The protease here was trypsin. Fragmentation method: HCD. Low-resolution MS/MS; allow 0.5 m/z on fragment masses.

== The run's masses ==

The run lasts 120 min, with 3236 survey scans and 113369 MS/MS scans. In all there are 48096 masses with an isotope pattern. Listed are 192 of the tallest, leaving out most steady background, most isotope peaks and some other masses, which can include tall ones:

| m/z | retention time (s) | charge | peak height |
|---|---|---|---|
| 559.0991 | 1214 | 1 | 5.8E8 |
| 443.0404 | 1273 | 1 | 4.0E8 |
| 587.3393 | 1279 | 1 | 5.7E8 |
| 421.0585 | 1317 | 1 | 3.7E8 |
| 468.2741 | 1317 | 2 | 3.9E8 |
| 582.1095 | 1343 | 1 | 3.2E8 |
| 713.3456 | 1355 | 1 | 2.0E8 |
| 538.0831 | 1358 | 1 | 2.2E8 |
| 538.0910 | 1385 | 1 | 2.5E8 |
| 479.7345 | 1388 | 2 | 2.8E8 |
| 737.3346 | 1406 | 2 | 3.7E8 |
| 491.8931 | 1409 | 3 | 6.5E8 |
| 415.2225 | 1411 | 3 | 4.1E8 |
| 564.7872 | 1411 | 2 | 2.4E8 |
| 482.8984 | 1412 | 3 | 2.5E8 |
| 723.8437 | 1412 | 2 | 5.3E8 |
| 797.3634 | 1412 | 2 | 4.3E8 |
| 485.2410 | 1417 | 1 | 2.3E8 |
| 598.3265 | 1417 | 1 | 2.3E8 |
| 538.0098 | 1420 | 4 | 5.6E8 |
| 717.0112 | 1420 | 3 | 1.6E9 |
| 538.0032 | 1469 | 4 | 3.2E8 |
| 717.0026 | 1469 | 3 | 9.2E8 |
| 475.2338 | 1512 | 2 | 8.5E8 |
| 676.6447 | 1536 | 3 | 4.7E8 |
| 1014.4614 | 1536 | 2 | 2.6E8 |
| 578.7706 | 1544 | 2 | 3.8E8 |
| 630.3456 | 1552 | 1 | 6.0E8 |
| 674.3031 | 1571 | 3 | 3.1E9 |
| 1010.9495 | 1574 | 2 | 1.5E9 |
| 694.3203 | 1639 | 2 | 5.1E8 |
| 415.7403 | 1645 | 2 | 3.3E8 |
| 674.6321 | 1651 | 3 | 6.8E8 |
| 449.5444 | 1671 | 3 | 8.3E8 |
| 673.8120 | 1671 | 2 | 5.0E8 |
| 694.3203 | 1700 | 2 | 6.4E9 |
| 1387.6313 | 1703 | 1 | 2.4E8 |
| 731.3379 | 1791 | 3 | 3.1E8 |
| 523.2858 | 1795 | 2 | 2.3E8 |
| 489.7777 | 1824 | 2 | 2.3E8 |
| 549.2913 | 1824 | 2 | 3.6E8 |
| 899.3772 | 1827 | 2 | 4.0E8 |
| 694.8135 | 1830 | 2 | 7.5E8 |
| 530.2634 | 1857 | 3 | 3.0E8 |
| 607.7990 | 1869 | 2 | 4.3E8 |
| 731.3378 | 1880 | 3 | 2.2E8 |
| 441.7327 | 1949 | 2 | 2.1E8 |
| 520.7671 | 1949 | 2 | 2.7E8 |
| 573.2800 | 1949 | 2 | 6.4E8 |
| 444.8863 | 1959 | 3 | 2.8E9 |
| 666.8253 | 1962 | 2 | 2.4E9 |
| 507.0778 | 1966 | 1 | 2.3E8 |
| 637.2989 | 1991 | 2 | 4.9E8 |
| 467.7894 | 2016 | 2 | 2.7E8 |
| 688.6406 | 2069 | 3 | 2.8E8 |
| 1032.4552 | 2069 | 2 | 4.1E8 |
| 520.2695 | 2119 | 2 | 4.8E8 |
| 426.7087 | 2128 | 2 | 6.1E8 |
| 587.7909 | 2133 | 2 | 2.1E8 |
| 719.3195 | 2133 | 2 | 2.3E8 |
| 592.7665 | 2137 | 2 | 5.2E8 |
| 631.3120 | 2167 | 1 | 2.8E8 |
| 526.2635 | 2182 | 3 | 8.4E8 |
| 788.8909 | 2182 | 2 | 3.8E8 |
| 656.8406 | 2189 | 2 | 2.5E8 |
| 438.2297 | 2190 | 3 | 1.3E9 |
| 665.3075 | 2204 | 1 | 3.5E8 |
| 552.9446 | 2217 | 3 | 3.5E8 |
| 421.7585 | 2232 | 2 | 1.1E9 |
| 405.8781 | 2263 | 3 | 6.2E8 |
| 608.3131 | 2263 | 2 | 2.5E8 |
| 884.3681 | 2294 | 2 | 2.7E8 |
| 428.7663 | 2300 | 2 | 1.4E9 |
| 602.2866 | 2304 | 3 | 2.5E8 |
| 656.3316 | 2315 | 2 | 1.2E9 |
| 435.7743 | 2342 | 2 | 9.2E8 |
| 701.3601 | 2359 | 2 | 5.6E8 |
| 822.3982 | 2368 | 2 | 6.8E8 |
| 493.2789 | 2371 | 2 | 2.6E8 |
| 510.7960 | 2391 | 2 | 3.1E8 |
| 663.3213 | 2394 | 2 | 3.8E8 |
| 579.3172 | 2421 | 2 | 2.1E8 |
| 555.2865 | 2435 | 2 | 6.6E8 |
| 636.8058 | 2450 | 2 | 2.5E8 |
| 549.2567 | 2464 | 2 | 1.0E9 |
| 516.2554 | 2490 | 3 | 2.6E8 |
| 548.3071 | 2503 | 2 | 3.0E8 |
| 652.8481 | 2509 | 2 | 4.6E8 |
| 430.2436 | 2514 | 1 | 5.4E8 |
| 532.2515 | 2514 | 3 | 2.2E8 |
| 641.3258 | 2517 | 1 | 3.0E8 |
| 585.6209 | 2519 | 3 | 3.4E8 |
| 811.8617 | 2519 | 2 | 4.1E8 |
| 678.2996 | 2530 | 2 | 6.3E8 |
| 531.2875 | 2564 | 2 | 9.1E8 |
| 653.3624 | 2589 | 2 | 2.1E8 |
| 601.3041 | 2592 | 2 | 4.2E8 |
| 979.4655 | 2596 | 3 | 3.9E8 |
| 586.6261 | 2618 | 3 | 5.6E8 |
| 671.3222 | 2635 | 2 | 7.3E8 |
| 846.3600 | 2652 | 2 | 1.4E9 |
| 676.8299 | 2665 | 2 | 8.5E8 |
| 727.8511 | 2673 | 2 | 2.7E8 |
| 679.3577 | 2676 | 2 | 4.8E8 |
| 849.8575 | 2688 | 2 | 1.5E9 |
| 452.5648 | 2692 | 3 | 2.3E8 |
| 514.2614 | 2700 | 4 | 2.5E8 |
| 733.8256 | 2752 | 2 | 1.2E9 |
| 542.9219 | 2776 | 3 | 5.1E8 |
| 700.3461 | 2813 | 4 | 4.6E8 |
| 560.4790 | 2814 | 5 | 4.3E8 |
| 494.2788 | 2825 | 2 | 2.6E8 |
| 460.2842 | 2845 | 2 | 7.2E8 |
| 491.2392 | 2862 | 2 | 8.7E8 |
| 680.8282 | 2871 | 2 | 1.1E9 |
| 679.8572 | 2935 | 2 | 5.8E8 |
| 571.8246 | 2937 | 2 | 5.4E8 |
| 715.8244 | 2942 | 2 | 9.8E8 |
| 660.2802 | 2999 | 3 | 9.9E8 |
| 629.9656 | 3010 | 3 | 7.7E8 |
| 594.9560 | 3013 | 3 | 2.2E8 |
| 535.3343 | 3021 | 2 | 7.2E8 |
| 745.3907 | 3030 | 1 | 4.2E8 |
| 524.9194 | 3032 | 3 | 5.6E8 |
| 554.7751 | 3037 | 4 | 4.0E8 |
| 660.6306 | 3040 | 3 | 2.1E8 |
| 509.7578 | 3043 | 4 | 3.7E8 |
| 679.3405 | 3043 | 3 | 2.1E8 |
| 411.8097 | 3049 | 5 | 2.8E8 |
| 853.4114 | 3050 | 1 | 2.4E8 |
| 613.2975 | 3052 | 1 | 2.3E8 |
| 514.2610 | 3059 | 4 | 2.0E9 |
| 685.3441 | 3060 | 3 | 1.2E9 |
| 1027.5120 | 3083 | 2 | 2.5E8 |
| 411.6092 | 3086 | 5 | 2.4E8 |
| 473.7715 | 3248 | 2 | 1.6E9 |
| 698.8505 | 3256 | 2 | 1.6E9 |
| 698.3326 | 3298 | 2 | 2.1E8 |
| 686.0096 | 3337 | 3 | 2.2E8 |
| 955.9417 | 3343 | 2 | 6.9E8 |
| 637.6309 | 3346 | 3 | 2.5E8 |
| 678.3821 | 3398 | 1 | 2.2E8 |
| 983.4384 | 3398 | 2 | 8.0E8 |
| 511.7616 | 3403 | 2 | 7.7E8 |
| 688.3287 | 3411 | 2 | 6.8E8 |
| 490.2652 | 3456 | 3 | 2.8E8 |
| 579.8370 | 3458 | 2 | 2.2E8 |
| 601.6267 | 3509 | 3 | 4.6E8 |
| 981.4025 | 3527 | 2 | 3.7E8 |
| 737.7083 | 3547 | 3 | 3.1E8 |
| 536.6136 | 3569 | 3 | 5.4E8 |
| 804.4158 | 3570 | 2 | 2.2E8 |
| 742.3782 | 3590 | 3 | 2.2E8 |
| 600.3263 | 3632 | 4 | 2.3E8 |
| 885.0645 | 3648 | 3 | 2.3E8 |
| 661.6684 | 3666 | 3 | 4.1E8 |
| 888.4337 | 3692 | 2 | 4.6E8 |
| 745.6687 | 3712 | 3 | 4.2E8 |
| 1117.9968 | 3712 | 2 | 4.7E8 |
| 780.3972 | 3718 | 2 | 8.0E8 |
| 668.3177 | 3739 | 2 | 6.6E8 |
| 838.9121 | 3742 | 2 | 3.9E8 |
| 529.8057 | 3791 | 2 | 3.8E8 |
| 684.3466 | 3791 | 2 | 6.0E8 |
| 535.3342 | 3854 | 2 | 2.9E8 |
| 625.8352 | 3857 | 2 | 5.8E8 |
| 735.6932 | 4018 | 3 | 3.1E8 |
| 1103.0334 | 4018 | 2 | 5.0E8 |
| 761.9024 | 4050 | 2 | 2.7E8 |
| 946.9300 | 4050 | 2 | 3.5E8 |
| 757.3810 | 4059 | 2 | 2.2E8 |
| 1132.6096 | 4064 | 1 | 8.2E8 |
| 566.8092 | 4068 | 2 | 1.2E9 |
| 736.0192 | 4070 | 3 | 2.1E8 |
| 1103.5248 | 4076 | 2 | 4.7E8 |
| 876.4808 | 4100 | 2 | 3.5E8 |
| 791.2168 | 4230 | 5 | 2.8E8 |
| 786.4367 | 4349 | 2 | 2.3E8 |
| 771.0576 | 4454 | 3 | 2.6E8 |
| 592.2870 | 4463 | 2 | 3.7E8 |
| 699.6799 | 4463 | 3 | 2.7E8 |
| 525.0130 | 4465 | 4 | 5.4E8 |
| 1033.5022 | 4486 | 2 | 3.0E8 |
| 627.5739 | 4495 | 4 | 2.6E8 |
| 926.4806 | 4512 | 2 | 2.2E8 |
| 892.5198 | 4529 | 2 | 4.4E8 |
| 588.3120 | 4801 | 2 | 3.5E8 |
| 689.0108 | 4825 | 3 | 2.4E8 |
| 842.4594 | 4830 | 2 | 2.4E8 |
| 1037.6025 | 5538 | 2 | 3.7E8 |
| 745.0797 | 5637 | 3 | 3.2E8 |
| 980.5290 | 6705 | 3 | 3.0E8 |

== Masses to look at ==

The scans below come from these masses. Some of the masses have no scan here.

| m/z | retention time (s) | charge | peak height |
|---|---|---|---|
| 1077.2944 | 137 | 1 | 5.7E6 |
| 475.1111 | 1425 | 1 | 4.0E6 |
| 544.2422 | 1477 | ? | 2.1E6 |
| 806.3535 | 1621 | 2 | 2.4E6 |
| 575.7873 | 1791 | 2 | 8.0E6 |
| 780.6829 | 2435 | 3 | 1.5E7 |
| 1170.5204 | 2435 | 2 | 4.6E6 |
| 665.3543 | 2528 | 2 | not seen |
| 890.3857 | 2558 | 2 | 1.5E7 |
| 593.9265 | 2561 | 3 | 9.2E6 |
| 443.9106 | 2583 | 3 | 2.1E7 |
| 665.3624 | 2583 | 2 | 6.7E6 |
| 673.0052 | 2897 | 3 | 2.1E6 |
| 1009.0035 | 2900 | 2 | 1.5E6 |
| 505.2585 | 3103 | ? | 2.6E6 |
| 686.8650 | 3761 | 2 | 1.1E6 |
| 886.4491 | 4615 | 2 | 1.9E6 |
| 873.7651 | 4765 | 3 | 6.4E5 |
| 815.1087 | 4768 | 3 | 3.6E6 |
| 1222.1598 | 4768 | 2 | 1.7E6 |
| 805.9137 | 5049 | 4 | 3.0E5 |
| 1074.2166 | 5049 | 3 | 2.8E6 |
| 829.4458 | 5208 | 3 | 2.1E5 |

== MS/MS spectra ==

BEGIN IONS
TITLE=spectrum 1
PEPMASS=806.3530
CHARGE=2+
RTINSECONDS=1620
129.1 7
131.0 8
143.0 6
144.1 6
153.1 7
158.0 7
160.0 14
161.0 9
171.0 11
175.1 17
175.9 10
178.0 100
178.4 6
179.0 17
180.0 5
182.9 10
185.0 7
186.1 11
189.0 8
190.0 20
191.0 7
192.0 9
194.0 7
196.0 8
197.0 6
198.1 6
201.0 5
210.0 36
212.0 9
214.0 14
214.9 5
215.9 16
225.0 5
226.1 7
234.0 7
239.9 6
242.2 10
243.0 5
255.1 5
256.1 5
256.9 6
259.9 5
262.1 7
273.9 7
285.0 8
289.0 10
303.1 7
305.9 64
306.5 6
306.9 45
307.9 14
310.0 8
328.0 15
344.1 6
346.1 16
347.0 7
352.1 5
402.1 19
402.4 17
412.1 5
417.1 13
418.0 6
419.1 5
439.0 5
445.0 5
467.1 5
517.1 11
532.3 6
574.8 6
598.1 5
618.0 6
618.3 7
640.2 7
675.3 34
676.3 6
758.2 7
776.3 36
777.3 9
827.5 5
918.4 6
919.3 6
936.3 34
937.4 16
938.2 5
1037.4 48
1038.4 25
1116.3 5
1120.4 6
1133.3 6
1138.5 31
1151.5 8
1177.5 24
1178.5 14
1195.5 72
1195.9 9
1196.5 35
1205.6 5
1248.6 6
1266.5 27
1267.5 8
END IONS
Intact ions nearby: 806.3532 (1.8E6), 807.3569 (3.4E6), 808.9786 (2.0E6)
Peptide matches:
* (carb)-STNAGTTC(cam)TGTDLNR, probability 85%
* another sequence or form, probability 15%
Ions assigned:
1195.5: y11+
1037.4: y9+
776.3: y7+
936.3: y8+
675.3: y6+
1138.5: y10+
1266.5: y12+
1038.4: y9+ isotope
1177.5: y11-H2O+
402.1: y3+
175.1: y1+
346.1: b3+
937.4: b9+
328.0: b3-H2O+
1178.5: y11-H2O+ isotope
214.0: b2-H2O+
417.1: b4+
517.1: y4+
289.0: y2+
777.3: y7+ isotope
131.0: b1+
1267.5: y12+ isotope
758.2: y7-H2O+
158.0: y1-NH3+
618.3: y5+
1248.6: y12-H2O+
1120.4: y10-H2O+
918.4: y8-H2O+
676.3: b7+
938.2: b9+ isotope

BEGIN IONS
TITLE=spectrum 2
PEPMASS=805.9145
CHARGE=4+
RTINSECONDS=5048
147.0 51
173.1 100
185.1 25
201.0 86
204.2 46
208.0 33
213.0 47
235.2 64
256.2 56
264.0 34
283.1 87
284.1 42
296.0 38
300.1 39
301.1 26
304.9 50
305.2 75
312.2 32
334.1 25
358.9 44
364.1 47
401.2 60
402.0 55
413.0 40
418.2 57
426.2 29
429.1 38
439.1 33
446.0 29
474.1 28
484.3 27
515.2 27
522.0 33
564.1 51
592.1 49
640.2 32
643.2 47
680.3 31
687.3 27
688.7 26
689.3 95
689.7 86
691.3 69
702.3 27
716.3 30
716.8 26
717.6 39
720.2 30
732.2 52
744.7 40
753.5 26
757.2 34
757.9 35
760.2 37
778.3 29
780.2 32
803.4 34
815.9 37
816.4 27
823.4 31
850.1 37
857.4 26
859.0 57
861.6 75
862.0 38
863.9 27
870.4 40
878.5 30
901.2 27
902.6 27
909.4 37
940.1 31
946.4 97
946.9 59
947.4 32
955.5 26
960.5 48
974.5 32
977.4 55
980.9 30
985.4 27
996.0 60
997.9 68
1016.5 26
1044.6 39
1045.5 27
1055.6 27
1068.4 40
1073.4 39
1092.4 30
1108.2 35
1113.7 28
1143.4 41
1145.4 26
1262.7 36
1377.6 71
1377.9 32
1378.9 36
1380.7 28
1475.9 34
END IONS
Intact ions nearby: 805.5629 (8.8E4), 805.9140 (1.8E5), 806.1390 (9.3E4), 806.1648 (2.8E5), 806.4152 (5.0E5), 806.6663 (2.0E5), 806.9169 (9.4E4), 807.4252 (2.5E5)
Peptide matches:
* SIYFQPPSFYVSAQDLPHVENGGVAVLTGK, probability 99%
Ions assigned:
173.1: a2+
946.4: y19++
201.0: b2+
305.2: y3+
861.6: y25+++
1377.6: y14+
996.0: y20++
418.2: y4+
147.0: y1+
364.1: b3+
204.2: y2+
1143.4: y12+
1044.6: y11+
803.4: y16++
1045.5: y11+ isotope
816.4: b7-NH3+
687.3: y7+

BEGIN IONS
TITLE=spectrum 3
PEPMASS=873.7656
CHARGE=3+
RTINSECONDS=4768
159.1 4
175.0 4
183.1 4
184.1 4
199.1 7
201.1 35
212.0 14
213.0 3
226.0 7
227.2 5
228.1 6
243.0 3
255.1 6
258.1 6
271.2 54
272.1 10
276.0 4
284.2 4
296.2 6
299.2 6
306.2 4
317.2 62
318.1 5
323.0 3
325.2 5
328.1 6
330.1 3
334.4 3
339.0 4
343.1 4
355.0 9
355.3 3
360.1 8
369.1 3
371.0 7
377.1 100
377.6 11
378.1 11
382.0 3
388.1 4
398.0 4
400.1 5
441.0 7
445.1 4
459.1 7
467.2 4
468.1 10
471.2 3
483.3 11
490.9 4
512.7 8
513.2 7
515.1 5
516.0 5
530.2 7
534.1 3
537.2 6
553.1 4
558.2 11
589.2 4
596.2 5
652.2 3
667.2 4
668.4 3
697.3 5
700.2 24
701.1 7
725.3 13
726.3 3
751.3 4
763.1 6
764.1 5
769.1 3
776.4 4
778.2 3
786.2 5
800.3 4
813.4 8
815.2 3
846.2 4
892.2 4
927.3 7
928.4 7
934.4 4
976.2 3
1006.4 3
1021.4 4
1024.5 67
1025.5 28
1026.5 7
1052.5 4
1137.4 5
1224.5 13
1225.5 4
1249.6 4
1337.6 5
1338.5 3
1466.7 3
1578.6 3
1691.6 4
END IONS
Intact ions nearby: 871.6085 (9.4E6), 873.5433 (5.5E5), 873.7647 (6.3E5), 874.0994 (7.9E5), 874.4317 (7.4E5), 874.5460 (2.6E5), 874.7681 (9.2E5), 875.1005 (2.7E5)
Peptide matches:
* GAVGC(cam)IPLC(cam)PQELSLPNLGC(cam)PNPR, probability 99%
Ions assigned:
1024.5: y9+
700.2: y6+
1224.5: y11+
725.3: y13-NH3++ or y13-H2O++
558.2: b6+
483.3: y4+
272.1: y2+
813.4: y7+
928.4: b9+
701.1: y6+ isotope
927.3: y8+
255.1: y2-NH3+
228.1: b3+
1337.6: y12+
175.0: y1+
1225.5: y11+ isotope
445.1: b5+
1466.7: y13+
1006.4: y9-H2O+
369.1: y3-NH3+
1338.5: y12+ isotope

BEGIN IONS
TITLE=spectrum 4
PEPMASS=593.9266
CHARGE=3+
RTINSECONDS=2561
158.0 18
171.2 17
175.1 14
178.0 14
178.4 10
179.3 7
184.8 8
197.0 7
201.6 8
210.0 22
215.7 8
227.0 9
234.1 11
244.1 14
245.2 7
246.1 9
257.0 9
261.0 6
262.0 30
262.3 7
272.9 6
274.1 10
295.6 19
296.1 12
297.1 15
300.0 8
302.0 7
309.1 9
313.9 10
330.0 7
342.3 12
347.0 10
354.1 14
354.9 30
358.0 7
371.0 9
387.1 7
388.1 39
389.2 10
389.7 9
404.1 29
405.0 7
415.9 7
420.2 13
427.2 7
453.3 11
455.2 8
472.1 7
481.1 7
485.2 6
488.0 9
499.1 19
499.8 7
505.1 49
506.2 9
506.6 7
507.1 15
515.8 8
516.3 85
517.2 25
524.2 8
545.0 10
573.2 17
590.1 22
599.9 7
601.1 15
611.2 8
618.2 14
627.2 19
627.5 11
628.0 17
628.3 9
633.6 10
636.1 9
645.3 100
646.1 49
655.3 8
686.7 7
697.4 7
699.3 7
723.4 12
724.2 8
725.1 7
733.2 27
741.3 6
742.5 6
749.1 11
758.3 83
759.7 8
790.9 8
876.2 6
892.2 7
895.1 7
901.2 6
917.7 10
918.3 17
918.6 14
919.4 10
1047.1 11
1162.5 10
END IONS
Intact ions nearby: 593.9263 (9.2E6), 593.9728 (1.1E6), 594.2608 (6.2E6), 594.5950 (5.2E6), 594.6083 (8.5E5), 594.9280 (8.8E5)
Peptide matches:
* TC(cam)QDIDEC(cam)LEQNVR, probability 99%
Ions assigned:
645.3: y5+
516.3: y4+
758.3: y6+
505.1: b4+
646.1: y5+ isotope
388.1: y3+
262.0: b2+
733.2: b6+
517.2: y4+ isotope
158.0: y1-NH3+
601.1: b5-NH3+
618.2: b5+
175.1: y1+
234.1: a2+
274.1: y2+
1162.5: y9+
389.2: y3+ isotope
506.2: b4+ isotope
488.0: b4-NH3+
759.7: y12++
524.2: y8++
686.7: y11-H2O++
741.3: y6-NH3+

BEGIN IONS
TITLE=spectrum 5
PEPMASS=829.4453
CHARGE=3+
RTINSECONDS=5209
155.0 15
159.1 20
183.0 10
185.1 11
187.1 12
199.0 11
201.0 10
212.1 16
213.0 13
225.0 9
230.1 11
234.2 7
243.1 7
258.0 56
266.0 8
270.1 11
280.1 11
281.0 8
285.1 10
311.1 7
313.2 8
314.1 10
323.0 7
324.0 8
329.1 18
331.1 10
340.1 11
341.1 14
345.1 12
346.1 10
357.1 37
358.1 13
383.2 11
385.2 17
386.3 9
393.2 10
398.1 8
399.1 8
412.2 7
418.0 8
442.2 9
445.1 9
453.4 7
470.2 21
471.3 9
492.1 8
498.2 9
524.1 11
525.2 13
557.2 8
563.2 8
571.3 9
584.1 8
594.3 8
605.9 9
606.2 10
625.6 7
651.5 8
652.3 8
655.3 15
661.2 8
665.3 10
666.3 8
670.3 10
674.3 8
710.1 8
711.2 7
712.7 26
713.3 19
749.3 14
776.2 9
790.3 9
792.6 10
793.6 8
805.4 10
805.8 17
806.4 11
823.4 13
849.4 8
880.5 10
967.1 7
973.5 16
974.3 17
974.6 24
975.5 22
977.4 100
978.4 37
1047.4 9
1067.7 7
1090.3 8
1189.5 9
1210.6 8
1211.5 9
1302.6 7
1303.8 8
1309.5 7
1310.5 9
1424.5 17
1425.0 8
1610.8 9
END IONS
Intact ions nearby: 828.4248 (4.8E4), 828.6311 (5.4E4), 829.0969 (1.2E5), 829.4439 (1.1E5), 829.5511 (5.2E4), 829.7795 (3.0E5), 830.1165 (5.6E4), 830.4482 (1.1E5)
Peptide matches:
* (carb)-DVVLTQTPLSLSVIPGGTASISC(cam)K, probability 90%
Ions assigned:
977.4: y10+
258.0: b2+
978.4: y10+ isotope
357.1: b3+
470.2: b4+
159.1: b1+
329.1: a3+
358.1: b3+ isotope
230.1: a2+
880.5: y9+
665.3: y6+
442.2: a4+
571.3: b5+
1189.5: y12+
471.3: b4+ isotope
1210.6: b11+
594.3: y5+
412.2: y8++

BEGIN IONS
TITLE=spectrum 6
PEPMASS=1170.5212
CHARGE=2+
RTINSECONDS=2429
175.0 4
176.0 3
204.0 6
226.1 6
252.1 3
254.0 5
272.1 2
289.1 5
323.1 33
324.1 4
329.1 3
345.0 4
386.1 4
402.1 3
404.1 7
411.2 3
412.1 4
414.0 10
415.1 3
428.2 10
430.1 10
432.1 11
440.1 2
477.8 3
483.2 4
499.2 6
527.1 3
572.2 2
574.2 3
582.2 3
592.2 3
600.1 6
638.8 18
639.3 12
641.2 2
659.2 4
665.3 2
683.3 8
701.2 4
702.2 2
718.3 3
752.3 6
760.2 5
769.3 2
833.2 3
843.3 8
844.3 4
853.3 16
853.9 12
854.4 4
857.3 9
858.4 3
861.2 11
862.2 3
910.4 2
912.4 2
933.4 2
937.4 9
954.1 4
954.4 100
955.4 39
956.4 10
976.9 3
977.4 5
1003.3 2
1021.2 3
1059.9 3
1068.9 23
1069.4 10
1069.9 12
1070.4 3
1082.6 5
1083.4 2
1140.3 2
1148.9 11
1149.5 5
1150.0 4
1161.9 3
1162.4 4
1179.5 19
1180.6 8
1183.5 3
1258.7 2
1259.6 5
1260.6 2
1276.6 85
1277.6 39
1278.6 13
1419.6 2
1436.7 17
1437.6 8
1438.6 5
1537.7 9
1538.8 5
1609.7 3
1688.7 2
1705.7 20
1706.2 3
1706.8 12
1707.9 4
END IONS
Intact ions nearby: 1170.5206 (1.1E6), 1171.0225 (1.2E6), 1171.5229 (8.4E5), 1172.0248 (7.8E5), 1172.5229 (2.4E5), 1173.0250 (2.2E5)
Peptide matches:
* (carb)-C(cam)PSSC(cam)PATC(cam)PPKPPTC(cam)APGVR, probability 90%
Ions assigned:
954.4: y9+
1276.6: y12+
955.4: y9+ isotope
1277.6: y12+ isotope
1068.9: y20++
1705.7: y16+
1179.5: y11+
638.8: y12++
1436.7: y13+
853.3: y16++
428.2: y4+
1537.7: y14+
857.3: y8+
937.4: y9-NH3+
1437.6: y13+ isotope
1180.6: y11+ isotope
499.2: y5+
204.0: b1+
1538.8: y14+ isotope
1259.6: y12-NH3+
1082.6: y10+
175.0: y1+
659.2: y6+
411.2: y4-NH3+
858.4: y8+ isotope
976.9: y18++
1260.6: y12-NH3+ isotope
1258.7: y12-H2O+
933.4: y17++
1083.4: y10+ isotope
1419.6: y13-NH3+
1688.7: y16-NH3+

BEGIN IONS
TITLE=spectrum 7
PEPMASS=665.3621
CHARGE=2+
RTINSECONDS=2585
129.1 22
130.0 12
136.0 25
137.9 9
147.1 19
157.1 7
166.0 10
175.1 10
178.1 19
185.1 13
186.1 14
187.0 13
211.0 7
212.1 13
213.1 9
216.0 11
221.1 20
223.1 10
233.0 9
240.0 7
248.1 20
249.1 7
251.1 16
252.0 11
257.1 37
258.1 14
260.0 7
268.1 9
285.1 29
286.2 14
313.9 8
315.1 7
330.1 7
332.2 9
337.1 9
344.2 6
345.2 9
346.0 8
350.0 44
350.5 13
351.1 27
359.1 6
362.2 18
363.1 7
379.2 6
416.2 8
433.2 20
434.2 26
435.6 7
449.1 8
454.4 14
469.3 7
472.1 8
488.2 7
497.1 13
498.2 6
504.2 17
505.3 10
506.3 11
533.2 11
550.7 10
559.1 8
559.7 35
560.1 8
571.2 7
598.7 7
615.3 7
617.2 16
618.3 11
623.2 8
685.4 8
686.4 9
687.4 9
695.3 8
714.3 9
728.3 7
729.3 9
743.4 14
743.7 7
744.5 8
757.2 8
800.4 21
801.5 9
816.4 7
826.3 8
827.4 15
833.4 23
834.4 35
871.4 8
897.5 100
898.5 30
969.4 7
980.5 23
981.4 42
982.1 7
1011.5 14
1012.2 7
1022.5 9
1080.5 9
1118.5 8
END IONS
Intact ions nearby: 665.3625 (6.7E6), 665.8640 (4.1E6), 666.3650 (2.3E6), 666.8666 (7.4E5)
Peptide matches:
* VLHFSEIAANTK, probability 99%
Ions assigned:
897.5: b8+
350.0: b3+
559.7: y10++
898.5: b8+ isotope
833.4: y8+
980.5: y9+
129.1: y1-H2O+
248.1: y2+
433.2: y4+
147.1: y1+
362.2: y3+
504.2: y5+
617.2: y6+
185.1: a2+
497.1: b4+
345.2: y3-NH3+
729.3: y7-NH3+
213.1: b2+
332.2: b3-H2O+
685.4: a6+
826.3: b7+
695.3: b6-H2O+
416.2: y4-NH3+
469.3: a4+
728.3: y7-H2O+
816.4: y8-NH3+
344.2: y3-H2O+

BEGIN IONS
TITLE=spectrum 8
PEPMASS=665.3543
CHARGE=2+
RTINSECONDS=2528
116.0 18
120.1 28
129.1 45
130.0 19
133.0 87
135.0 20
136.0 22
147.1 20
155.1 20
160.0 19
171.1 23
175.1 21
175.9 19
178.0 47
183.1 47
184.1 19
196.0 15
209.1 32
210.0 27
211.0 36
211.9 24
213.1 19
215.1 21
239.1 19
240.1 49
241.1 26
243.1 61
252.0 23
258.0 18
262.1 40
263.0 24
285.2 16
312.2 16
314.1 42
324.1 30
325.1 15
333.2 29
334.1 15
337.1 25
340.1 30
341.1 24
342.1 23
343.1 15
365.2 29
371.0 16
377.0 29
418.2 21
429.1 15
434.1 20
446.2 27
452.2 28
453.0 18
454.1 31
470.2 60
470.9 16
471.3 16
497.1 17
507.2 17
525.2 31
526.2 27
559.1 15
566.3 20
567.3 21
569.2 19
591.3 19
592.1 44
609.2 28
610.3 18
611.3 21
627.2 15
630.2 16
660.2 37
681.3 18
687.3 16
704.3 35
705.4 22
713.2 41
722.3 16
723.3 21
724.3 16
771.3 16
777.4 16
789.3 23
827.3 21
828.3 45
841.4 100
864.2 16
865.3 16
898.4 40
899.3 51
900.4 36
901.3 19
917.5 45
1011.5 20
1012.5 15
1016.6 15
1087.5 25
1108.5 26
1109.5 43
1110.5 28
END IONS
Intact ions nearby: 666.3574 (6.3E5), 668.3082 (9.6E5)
Peptide matches:
* LEAVQETLAAER, probability 90%
Ions assigned:
243.1: b2+
917.5: y8+
314.1: b3+
660.2: y6+
446.2: y4+
1087.5: y10+
789.3: y7+
175.1: y1+
215.1: a2+
771.3: b7+
1016.6: y9+
559.1: y5+

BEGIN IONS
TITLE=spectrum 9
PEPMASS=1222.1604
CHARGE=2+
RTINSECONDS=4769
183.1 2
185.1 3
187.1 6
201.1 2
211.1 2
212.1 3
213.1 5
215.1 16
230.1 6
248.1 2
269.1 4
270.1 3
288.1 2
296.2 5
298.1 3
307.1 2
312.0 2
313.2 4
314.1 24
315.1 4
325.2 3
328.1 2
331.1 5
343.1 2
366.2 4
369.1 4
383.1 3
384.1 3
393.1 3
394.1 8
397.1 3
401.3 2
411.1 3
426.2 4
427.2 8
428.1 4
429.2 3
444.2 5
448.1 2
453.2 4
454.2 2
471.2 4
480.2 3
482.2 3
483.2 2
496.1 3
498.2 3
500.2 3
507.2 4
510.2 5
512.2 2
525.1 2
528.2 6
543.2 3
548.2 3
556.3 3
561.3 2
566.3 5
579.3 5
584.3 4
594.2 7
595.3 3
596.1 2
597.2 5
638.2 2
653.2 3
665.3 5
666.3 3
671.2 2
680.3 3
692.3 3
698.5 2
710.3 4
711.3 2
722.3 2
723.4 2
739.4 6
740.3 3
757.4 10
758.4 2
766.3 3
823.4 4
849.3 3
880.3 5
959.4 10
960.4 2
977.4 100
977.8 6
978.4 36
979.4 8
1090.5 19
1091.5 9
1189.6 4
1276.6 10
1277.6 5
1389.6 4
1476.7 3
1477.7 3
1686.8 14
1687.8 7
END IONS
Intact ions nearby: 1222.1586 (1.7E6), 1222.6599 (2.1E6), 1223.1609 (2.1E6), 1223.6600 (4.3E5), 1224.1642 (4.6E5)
Relative to scan 5, the neutral mass is about 43.01 Da lighter. The peaks in common include that scan's y5+, y6+, y9+, y10+ and y12+. Moved by the same mass: that scan's b2+ to 215.1, b3+ to 314.1, b4+ to 427.2, b5+ to 528.2.
Peptide matches:
* DVVLTQTPLSLSVIPGGTASISC(cam)K, probability 99%
Ions assigned:
977.4: y10+
314.1: b3+
1090.5: y11+
215.1: b2+
1686.8: y17+
959.4: y10-H2O+
1276.6: y13+
757.4: b7+
1091.5: y11+ isotope
394.1: y3+
427.2: b4+
1687.8: y17+ isotope
594.2: y5+
739.4: b7-H2O+
528.2: b5+
187.1: a2+
665.3: y6+
510.2: b5-H2O+
296.2: b3-H2O+
1277.6: y13+ isotope
880.3: y9+
507.2: y4+
1189.6: y12+
1389.6: y14+
823.4: y8+
766.3: y7+
666.3: y6+ isotope
1476.7: y15+
1477.7: y15+ isotope
500.2: a5+
758.4: b7+ isotope
307.1: y2+
638.2: b6-H2O+

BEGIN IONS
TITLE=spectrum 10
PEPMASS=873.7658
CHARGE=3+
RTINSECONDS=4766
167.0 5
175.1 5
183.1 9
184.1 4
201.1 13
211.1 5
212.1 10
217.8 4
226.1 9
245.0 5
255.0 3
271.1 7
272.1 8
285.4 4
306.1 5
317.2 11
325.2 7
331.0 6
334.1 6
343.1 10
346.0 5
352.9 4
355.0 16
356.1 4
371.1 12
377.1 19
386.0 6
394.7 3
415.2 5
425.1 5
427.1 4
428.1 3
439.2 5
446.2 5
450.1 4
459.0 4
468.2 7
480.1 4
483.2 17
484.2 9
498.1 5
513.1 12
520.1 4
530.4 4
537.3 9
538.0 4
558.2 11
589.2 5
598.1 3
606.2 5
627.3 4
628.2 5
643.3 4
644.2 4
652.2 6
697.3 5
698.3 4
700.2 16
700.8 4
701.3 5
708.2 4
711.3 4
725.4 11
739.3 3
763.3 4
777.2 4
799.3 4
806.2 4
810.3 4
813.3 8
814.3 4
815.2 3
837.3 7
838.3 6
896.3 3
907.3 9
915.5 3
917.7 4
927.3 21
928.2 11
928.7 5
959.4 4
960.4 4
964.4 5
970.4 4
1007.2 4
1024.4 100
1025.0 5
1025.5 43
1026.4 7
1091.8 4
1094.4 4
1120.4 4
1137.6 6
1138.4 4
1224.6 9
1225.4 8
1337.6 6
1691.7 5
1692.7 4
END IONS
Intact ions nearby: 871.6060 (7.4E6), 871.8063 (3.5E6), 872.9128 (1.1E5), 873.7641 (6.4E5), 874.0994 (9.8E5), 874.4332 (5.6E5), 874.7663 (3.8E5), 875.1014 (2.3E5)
Same precursor as scan 3 and at about the same time. Recurring here: that scan's y2+, y4+, y6+, y7+, y8+, y9+, y11+ and y12+.
Peptide matches:
* GAVGC(cam)IPLC(cam)PQELSLPNLGC(cam)PNPR, probability 99%
Ions assigned:
1024.4: y9+
927.3: y8+
483.2: y4+
700.2: y6+
513.1: b10++ or y9++
928.2: y8+ isotope
725.4: y13-NH3++ or y13-H2O++
558.2: b6+
1224.6: y11+
272.1: y2+
1225.4: y11+ isotope
813.3: y7+
1137.6: y10+
1337.6: y12+
175.1: y1+
627.3: a7+
960.4: b18++
814.3: y7+ isotope
643.3: y5+

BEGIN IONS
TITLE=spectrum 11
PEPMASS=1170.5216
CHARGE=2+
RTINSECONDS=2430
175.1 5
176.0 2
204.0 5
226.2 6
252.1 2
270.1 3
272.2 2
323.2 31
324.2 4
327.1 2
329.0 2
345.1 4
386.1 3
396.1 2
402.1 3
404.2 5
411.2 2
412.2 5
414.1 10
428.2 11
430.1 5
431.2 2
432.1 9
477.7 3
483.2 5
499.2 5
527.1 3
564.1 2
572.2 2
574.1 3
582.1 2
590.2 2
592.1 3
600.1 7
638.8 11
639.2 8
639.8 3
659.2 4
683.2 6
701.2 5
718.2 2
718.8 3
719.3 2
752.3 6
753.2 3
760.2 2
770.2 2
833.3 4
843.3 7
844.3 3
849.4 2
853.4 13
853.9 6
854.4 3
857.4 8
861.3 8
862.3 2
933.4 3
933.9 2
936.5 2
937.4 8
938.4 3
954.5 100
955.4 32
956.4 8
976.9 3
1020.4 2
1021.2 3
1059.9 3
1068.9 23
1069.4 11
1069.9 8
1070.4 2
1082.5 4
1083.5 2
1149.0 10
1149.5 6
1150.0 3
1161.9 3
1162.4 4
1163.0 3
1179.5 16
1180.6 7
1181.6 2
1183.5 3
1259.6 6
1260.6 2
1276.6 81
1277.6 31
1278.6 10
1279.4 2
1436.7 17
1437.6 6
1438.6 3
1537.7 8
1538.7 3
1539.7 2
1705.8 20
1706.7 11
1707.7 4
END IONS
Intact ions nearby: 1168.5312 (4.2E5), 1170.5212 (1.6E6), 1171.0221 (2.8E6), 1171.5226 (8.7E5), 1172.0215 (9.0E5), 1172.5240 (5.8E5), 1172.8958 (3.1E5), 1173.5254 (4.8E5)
The same precursor as scan 6 and at about the same time. Recurring here: scan 6's y12++, y13+, y14+, y16+, y16++, y17++, y18++ and y20++.
Peptide matches:
* (carb)-C(cam)PSSC(cam)PATC(cam)PPKPPTC(cam)APGVR, probability 90%
Ions assigned:
954.5: y9+
1276.6: y12+
955.4: y9+ isotope
1277.6: y12+ isotope
1068.9: y20++
1705.8: y16+
1436.7: y13+
1179.5: y11+
853.4: y16++
1706.7: y16+ isotope
638.8: y12++
428.2: y4+
857.4: y8+
1537.7: y14+
937.4: y9-NH3+
1180.6: y11+ isotope
1437.6: y13+ isotope
1259.6: y12-NH3+
499.2: y5+
204.0: b1+
175.1: y1+
1082.5: y10+
659.2: y6+
1538.7: y14+ isotope
976.9: y18++
938.4: y9-NH3+ isotope
718.8: y13++
933.4: y17++
1260.6: y12-NH3+ isotope
411.2: y4-NH3+
760.2: y7+
936.5: y9-H2O+
1083.5: y10+ isotope

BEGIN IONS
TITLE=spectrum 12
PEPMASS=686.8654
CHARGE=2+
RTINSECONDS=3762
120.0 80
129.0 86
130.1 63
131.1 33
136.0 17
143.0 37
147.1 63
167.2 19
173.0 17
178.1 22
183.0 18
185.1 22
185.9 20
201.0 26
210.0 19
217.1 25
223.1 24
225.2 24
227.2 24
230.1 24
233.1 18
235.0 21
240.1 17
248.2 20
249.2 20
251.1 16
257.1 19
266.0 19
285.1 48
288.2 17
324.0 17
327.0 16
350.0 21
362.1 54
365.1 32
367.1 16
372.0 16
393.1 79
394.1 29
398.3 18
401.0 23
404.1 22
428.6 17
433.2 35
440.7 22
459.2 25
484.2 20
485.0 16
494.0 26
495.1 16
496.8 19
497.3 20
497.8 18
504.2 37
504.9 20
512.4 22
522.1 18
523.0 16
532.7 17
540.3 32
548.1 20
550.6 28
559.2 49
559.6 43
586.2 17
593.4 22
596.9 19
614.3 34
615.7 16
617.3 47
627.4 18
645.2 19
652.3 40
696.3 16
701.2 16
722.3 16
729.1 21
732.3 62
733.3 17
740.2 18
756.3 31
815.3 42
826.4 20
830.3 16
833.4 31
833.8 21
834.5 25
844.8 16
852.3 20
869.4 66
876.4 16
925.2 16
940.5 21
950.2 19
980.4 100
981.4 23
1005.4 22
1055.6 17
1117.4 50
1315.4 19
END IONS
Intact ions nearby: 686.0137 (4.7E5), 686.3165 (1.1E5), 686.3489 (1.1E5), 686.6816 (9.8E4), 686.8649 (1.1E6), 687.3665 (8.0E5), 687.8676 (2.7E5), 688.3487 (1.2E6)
Compared with scan 7, the neutral mass is about 43.01 Da heavier. Shared peaks include scan 7's y1+, y2+, y3+, y4+, y5+, y6+, y8+ and y9+. Shifted by that mass: scan 7's b3+ to 393.1, b4+ to 540.3, b7+ to 869.4, b8+ to 940.5.
Peptide matches:
* (carb)-VLHFSEIAANTK, probability 90%
Ions assigned:
980.4: y9+
129.0: y1-H2O+
120.0: imm F
393.1: b3+
869.4: b7+
147.1: y1+
362.1: y3+
1117.4: y10+
559.2: y10++
617.3: y6+
143.0: b1+
504.2: y5+
433.2: y4+
540.3: b4+
365.1: a3+
756.3: b6+
833.4: y8+
394.1: b3+ isotope
230.1: y2-H2O+
981.4: y9+ isotope
940.5: b8+
248.2: y2+
627.4: b5+
522.1: b4-H2O+

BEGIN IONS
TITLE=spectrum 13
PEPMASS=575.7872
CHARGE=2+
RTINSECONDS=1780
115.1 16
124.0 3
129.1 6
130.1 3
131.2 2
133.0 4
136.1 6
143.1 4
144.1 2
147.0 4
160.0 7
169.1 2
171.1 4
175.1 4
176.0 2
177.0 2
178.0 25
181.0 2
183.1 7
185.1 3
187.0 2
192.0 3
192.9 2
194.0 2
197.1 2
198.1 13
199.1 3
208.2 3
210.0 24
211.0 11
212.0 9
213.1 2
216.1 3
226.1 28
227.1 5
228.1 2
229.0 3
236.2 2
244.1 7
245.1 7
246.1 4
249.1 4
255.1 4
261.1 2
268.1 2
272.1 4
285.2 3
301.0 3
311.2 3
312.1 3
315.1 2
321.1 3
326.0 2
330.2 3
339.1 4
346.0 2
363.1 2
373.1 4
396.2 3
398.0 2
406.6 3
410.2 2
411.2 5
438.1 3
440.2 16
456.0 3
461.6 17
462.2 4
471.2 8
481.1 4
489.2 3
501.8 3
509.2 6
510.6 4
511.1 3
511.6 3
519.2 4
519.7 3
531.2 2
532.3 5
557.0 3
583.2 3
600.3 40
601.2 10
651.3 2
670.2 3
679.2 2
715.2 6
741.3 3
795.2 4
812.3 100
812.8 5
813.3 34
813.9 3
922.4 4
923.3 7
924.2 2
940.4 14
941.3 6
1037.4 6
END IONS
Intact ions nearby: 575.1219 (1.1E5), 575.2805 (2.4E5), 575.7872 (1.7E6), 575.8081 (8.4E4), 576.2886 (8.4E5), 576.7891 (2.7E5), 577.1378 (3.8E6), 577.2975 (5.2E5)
Peptide matches:
* LPQPDC(cam)PAPR, probability 99%
Ions assigned:
812.3: y7+
600.3: y5+
461.6: y8-H2O++
440.2: y4+
940.4: y8+
601.2: y5+ isotope
471.2: y8++
183.1: a2+
923.3: y8-NH3+
941.3: y8+ isotope
1037.4: y9+
715.2: y6+
175.1: y1+
272.1: y2+
339.1: b3+
922.4: y8-H2O+
255.1: y2-NH3+
321.1: b3-H2O+
311.2: a3+
583.2: y5-NH3+
924.2: y8-NH3+ isotope

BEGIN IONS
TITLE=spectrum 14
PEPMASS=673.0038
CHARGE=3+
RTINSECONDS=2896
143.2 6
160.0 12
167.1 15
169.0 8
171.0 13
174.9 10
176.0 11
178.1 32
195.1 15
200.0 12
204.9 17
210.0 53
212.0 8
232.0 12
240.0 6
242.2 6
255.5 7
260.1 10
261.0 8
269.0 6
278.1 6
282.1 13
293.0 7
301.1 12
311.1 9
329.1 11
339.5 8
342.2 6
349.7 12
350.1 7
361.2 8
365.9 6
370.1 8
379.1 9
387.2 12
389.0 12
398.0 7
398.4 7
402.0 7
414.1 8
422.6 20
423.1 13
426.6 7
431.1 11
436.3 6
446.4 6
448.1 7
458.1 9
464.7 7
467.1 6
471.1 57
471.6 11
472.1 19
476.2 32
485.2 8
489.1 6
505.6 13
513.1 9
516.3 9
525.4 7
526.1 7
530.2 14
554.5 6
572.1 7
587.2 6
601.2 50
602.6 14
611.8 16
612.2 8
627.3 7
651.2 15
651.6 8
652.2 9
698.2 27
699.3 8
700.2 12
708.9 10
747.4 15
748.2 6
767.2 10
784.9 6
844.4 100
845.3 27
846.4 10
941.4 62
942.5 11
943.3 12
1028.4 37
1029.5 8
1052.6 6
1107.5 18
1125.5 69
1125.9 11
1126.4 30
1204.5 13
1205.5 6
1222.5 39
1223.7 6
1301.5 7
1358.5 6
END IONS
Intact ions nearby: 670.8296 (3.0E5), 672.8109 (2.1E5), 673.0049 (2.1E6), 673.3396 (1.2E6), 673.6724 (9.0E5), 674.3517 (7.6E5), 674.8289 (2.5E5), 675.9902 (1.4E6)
Peptide matches:
* AVAQC(cam)APPPPSPPC(cam)AELVR, probability 99%
Ions assigned:
844.4: y7+
1125.5: y10+
941.4: y8+
471.1: y8++
601.2: b6+
1222.5: y11+
1028.4: y9+
845.3: y7+ isotope
698.2: b7+
422.6: y7++
1107.5: y10-H2O+
611.8: y11++
747.4: y6+
651.2: y12-H2O++
530.2: b5+
171.0: b2+
387.2: y3+
942.5: y8+ isotope
174.9: y1+
708.9: y13++
513.1: b5-NH3+
516.3: y4+
370.1: b4+
1029.5: y9+ isotope
699.3: b7+ isotope
1301.5: y12-H2O+
1223.7: y11+ isotope
748.2: y6+ isotope
242.2: b3+
342.2: a4+

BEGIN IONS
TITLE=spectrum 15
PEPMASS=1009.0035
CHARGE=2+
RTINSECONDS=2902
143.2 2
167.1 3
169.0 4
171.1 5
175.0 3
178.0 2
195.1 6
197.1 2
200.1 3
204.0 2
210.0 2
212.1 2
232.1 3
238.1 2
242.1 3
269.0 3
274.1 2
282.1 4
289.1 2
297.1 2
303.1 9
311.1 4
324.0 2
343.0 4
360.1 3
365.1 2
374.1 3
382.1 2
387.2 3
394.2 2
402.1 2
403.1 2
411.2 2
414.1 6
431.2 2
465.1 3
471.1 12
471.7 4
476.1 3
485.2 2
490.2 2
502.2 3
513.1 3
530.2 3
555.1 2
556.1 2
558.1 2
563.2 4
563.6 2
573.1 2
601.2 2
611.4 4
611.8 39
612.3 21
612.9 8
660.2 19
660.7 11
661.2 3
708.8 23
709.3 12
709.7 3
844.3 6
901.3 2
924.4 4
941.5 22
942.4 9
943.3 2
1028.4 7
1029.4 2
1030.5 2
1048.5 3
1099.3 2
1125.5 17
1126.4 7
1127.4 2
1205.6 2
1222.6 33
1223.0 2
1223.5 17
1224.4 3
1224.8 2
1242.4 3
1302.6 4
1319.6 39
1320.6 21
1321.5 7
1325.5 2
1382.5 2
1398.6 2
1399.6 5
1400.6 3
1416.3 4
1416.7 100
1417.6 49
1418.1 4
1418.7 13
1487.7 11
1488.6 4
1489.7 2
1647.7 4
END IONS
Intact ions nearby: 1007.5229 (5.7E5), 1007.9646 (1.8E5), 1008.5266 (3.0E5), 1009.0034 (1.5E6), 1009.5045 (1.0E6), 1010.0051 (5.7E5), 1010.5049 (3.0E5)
Same neutral mass as scan 14, at another charge and at about the same time. Recurring here: that scan's y3+, y7+, y8+, y9+, y10+, y11+, y11++ and y13++.
Peptide matches:
* AVAQC(cam)APPPPSPPC(cam)AELVR, probability 99%
Ions assigned:
1416.7: y13+
1417.6: y13+ isotope
1319.6: y12+
611.8: y11++
1222.6: y11+
708.8: y13++
941.5: y8+
1320.6: y12+ isotope
660.2: y12++
1125.5: y10+
1487.7: y14+
942.4: y8+ isotope
1028.4: y9+
1126.4: y10+ isotope
844.3: y7+
1399.6: y13-NH3+
171.1: b2+
1647.7: y15+
1488.6: y14+ isotope
924.4: y8-NH3+
1302.6: y12-NH3+
387.2: y3+
1048.5: a11+
513.1: b5-NH3+
1400.6: y13-NH3+ isotope
175.0: y1+
530.2: b5+
242.1: b3+
502.2: a5+
143.2: a2+
601.2: b6+
1205.6: y11-NH3+
1029.4: y9+ isotope
274.1: y2+
1398.6: y13-H2O+

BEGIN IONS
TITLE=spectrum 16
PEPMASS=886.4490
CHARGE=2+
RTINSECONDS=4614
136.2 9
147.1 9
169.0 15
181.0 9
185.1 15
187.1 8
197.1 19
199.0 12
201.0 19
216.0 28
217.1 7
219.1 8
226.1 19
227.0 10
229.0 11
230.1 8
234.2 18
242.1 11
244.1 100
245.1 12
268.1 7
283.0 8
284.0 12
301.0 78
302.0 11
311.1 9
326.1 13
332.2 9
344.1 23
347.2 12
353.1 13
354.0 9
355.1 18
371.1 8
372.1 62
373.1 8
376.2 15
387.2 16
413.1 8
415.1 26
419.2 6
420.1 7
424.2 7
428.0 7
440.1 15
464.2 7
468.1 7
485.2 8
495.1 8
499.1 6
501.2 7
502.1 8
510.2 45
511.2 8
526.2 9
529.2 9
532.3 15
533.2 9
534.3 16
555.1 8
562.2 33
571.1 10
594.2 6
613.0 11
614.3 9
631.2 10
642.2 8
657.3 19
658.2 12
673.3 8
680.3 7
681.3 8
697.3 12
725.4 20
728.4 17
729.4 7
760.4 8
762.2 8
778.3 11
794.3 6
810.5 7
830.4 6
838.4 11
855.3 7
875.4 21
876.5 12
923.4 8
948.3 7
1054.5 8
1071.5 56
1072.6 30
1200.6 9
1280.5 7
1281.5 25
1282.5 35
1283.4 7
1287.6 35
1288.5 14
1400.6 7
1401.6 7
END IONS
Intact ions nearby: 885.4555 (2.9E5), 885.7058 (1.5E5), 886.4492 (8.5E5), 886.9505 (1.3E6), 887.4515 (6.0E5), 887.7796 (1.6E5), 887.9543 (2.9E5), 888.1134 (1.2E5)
Peptide matches:
* NEGAISEPVFAFYLSK, probability 70%
* NEGALSEPVFAFYLSK, probability 25%
Ions assigned for the first candidate:
244.1: b2+
301.0: b3+
372.1: b4+
1071.5: y9+
510.2: y4+
1287.6: y11+
1072.6: y9+ isotope
216.0: a2+ or y2-H2O+
344.1: a4+
875.4: y7+
657.3: y5+
226.1: b2-H2O+
234.2: y2+
355.1: b4-NH3+
728.4: y6+
1288.5: y11+ isotope
284.0: b3-NH3+
347.2: y3+
876.5: y7+ isotope
1200.6: y10+
147.1: y1+
136.2: imm Y
283.0: b3-H2O+
485.2: b5+
1054.5: y9-NH3+
373.1: b4+ isotope
511.2: y4+ isotope
555.1: b6-NH3+
673.3: a7+
729.4: y6+ isotope
1401.6: y12+ isotope
468.1: b5-NH3+
1400.6: y12+

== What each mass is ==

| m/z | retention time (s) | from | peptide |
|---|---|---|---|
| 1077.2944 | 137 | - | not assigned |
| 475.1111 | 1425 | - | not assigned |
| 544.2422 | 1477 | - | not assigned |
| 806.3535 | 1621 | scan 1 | (carb)-STNAGTTC(cam)TGTDLNR |
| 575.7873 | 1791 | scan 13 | LPQPDC(cam)PAPR |
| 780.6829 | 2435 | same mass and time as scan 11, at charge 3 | (carb)-C(cam)PSSC(cam)PATC(cam)PPKPPTC(cam)APGVR |
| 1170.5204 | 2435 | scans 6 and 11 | (carb)-C(cam)PSSC(cam)PATC(cam)PPKPPTC(cam)APGVR |
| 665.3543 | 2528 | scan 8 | LEAVQETLAAER |
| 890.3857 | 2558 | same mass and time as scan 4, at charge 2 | TC(cam)QDIDEC(cam)LEQNVR |
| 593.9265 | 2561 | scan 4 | TC(cam)QDIDEC(cam)LEQNVR |
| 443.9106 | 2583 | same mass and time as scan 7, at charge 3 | VLHFSEIAANTK |
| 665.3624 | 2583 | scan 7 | VLHFSEIAANTK |
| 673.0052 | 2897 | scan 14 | AVAQC(cam)APPPPSPPC(cam)AELVR |
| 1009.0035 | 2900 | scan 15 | AVAQC(cam)APPPPSPPC(cam)AELVR |
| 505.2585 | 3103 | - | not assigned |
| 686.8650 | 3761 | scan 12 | (carb)-VLHFSEIAANTK |
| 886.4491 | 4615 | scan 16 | NEGAISEPVFAFYLSK (I or L uncertain) |
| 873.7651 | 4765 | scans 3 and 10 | GAVGC(cam)IPLC(cam)PQELSLPNLGC(cam)PNPR |
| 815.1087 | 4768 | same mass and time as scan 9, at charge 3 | DVVLTQTPLSLSVIPGGTASISC(cam)K |
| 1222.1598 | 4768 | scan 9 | DVVLTQTPLSLSVIPGGTASISC(cam)K |
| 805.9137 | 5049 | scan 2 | SIYFQPPSFYVSAQDLPHVENGGVAVLTGK |
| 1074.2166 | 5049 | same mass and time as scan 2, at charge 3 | SIYFQPPSFYVSAQDLPHVENGGVAVLTGK |
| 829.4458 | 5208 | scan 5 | (carb)-DVVLTQTPLSLSVIPGGTASISC(cam)K |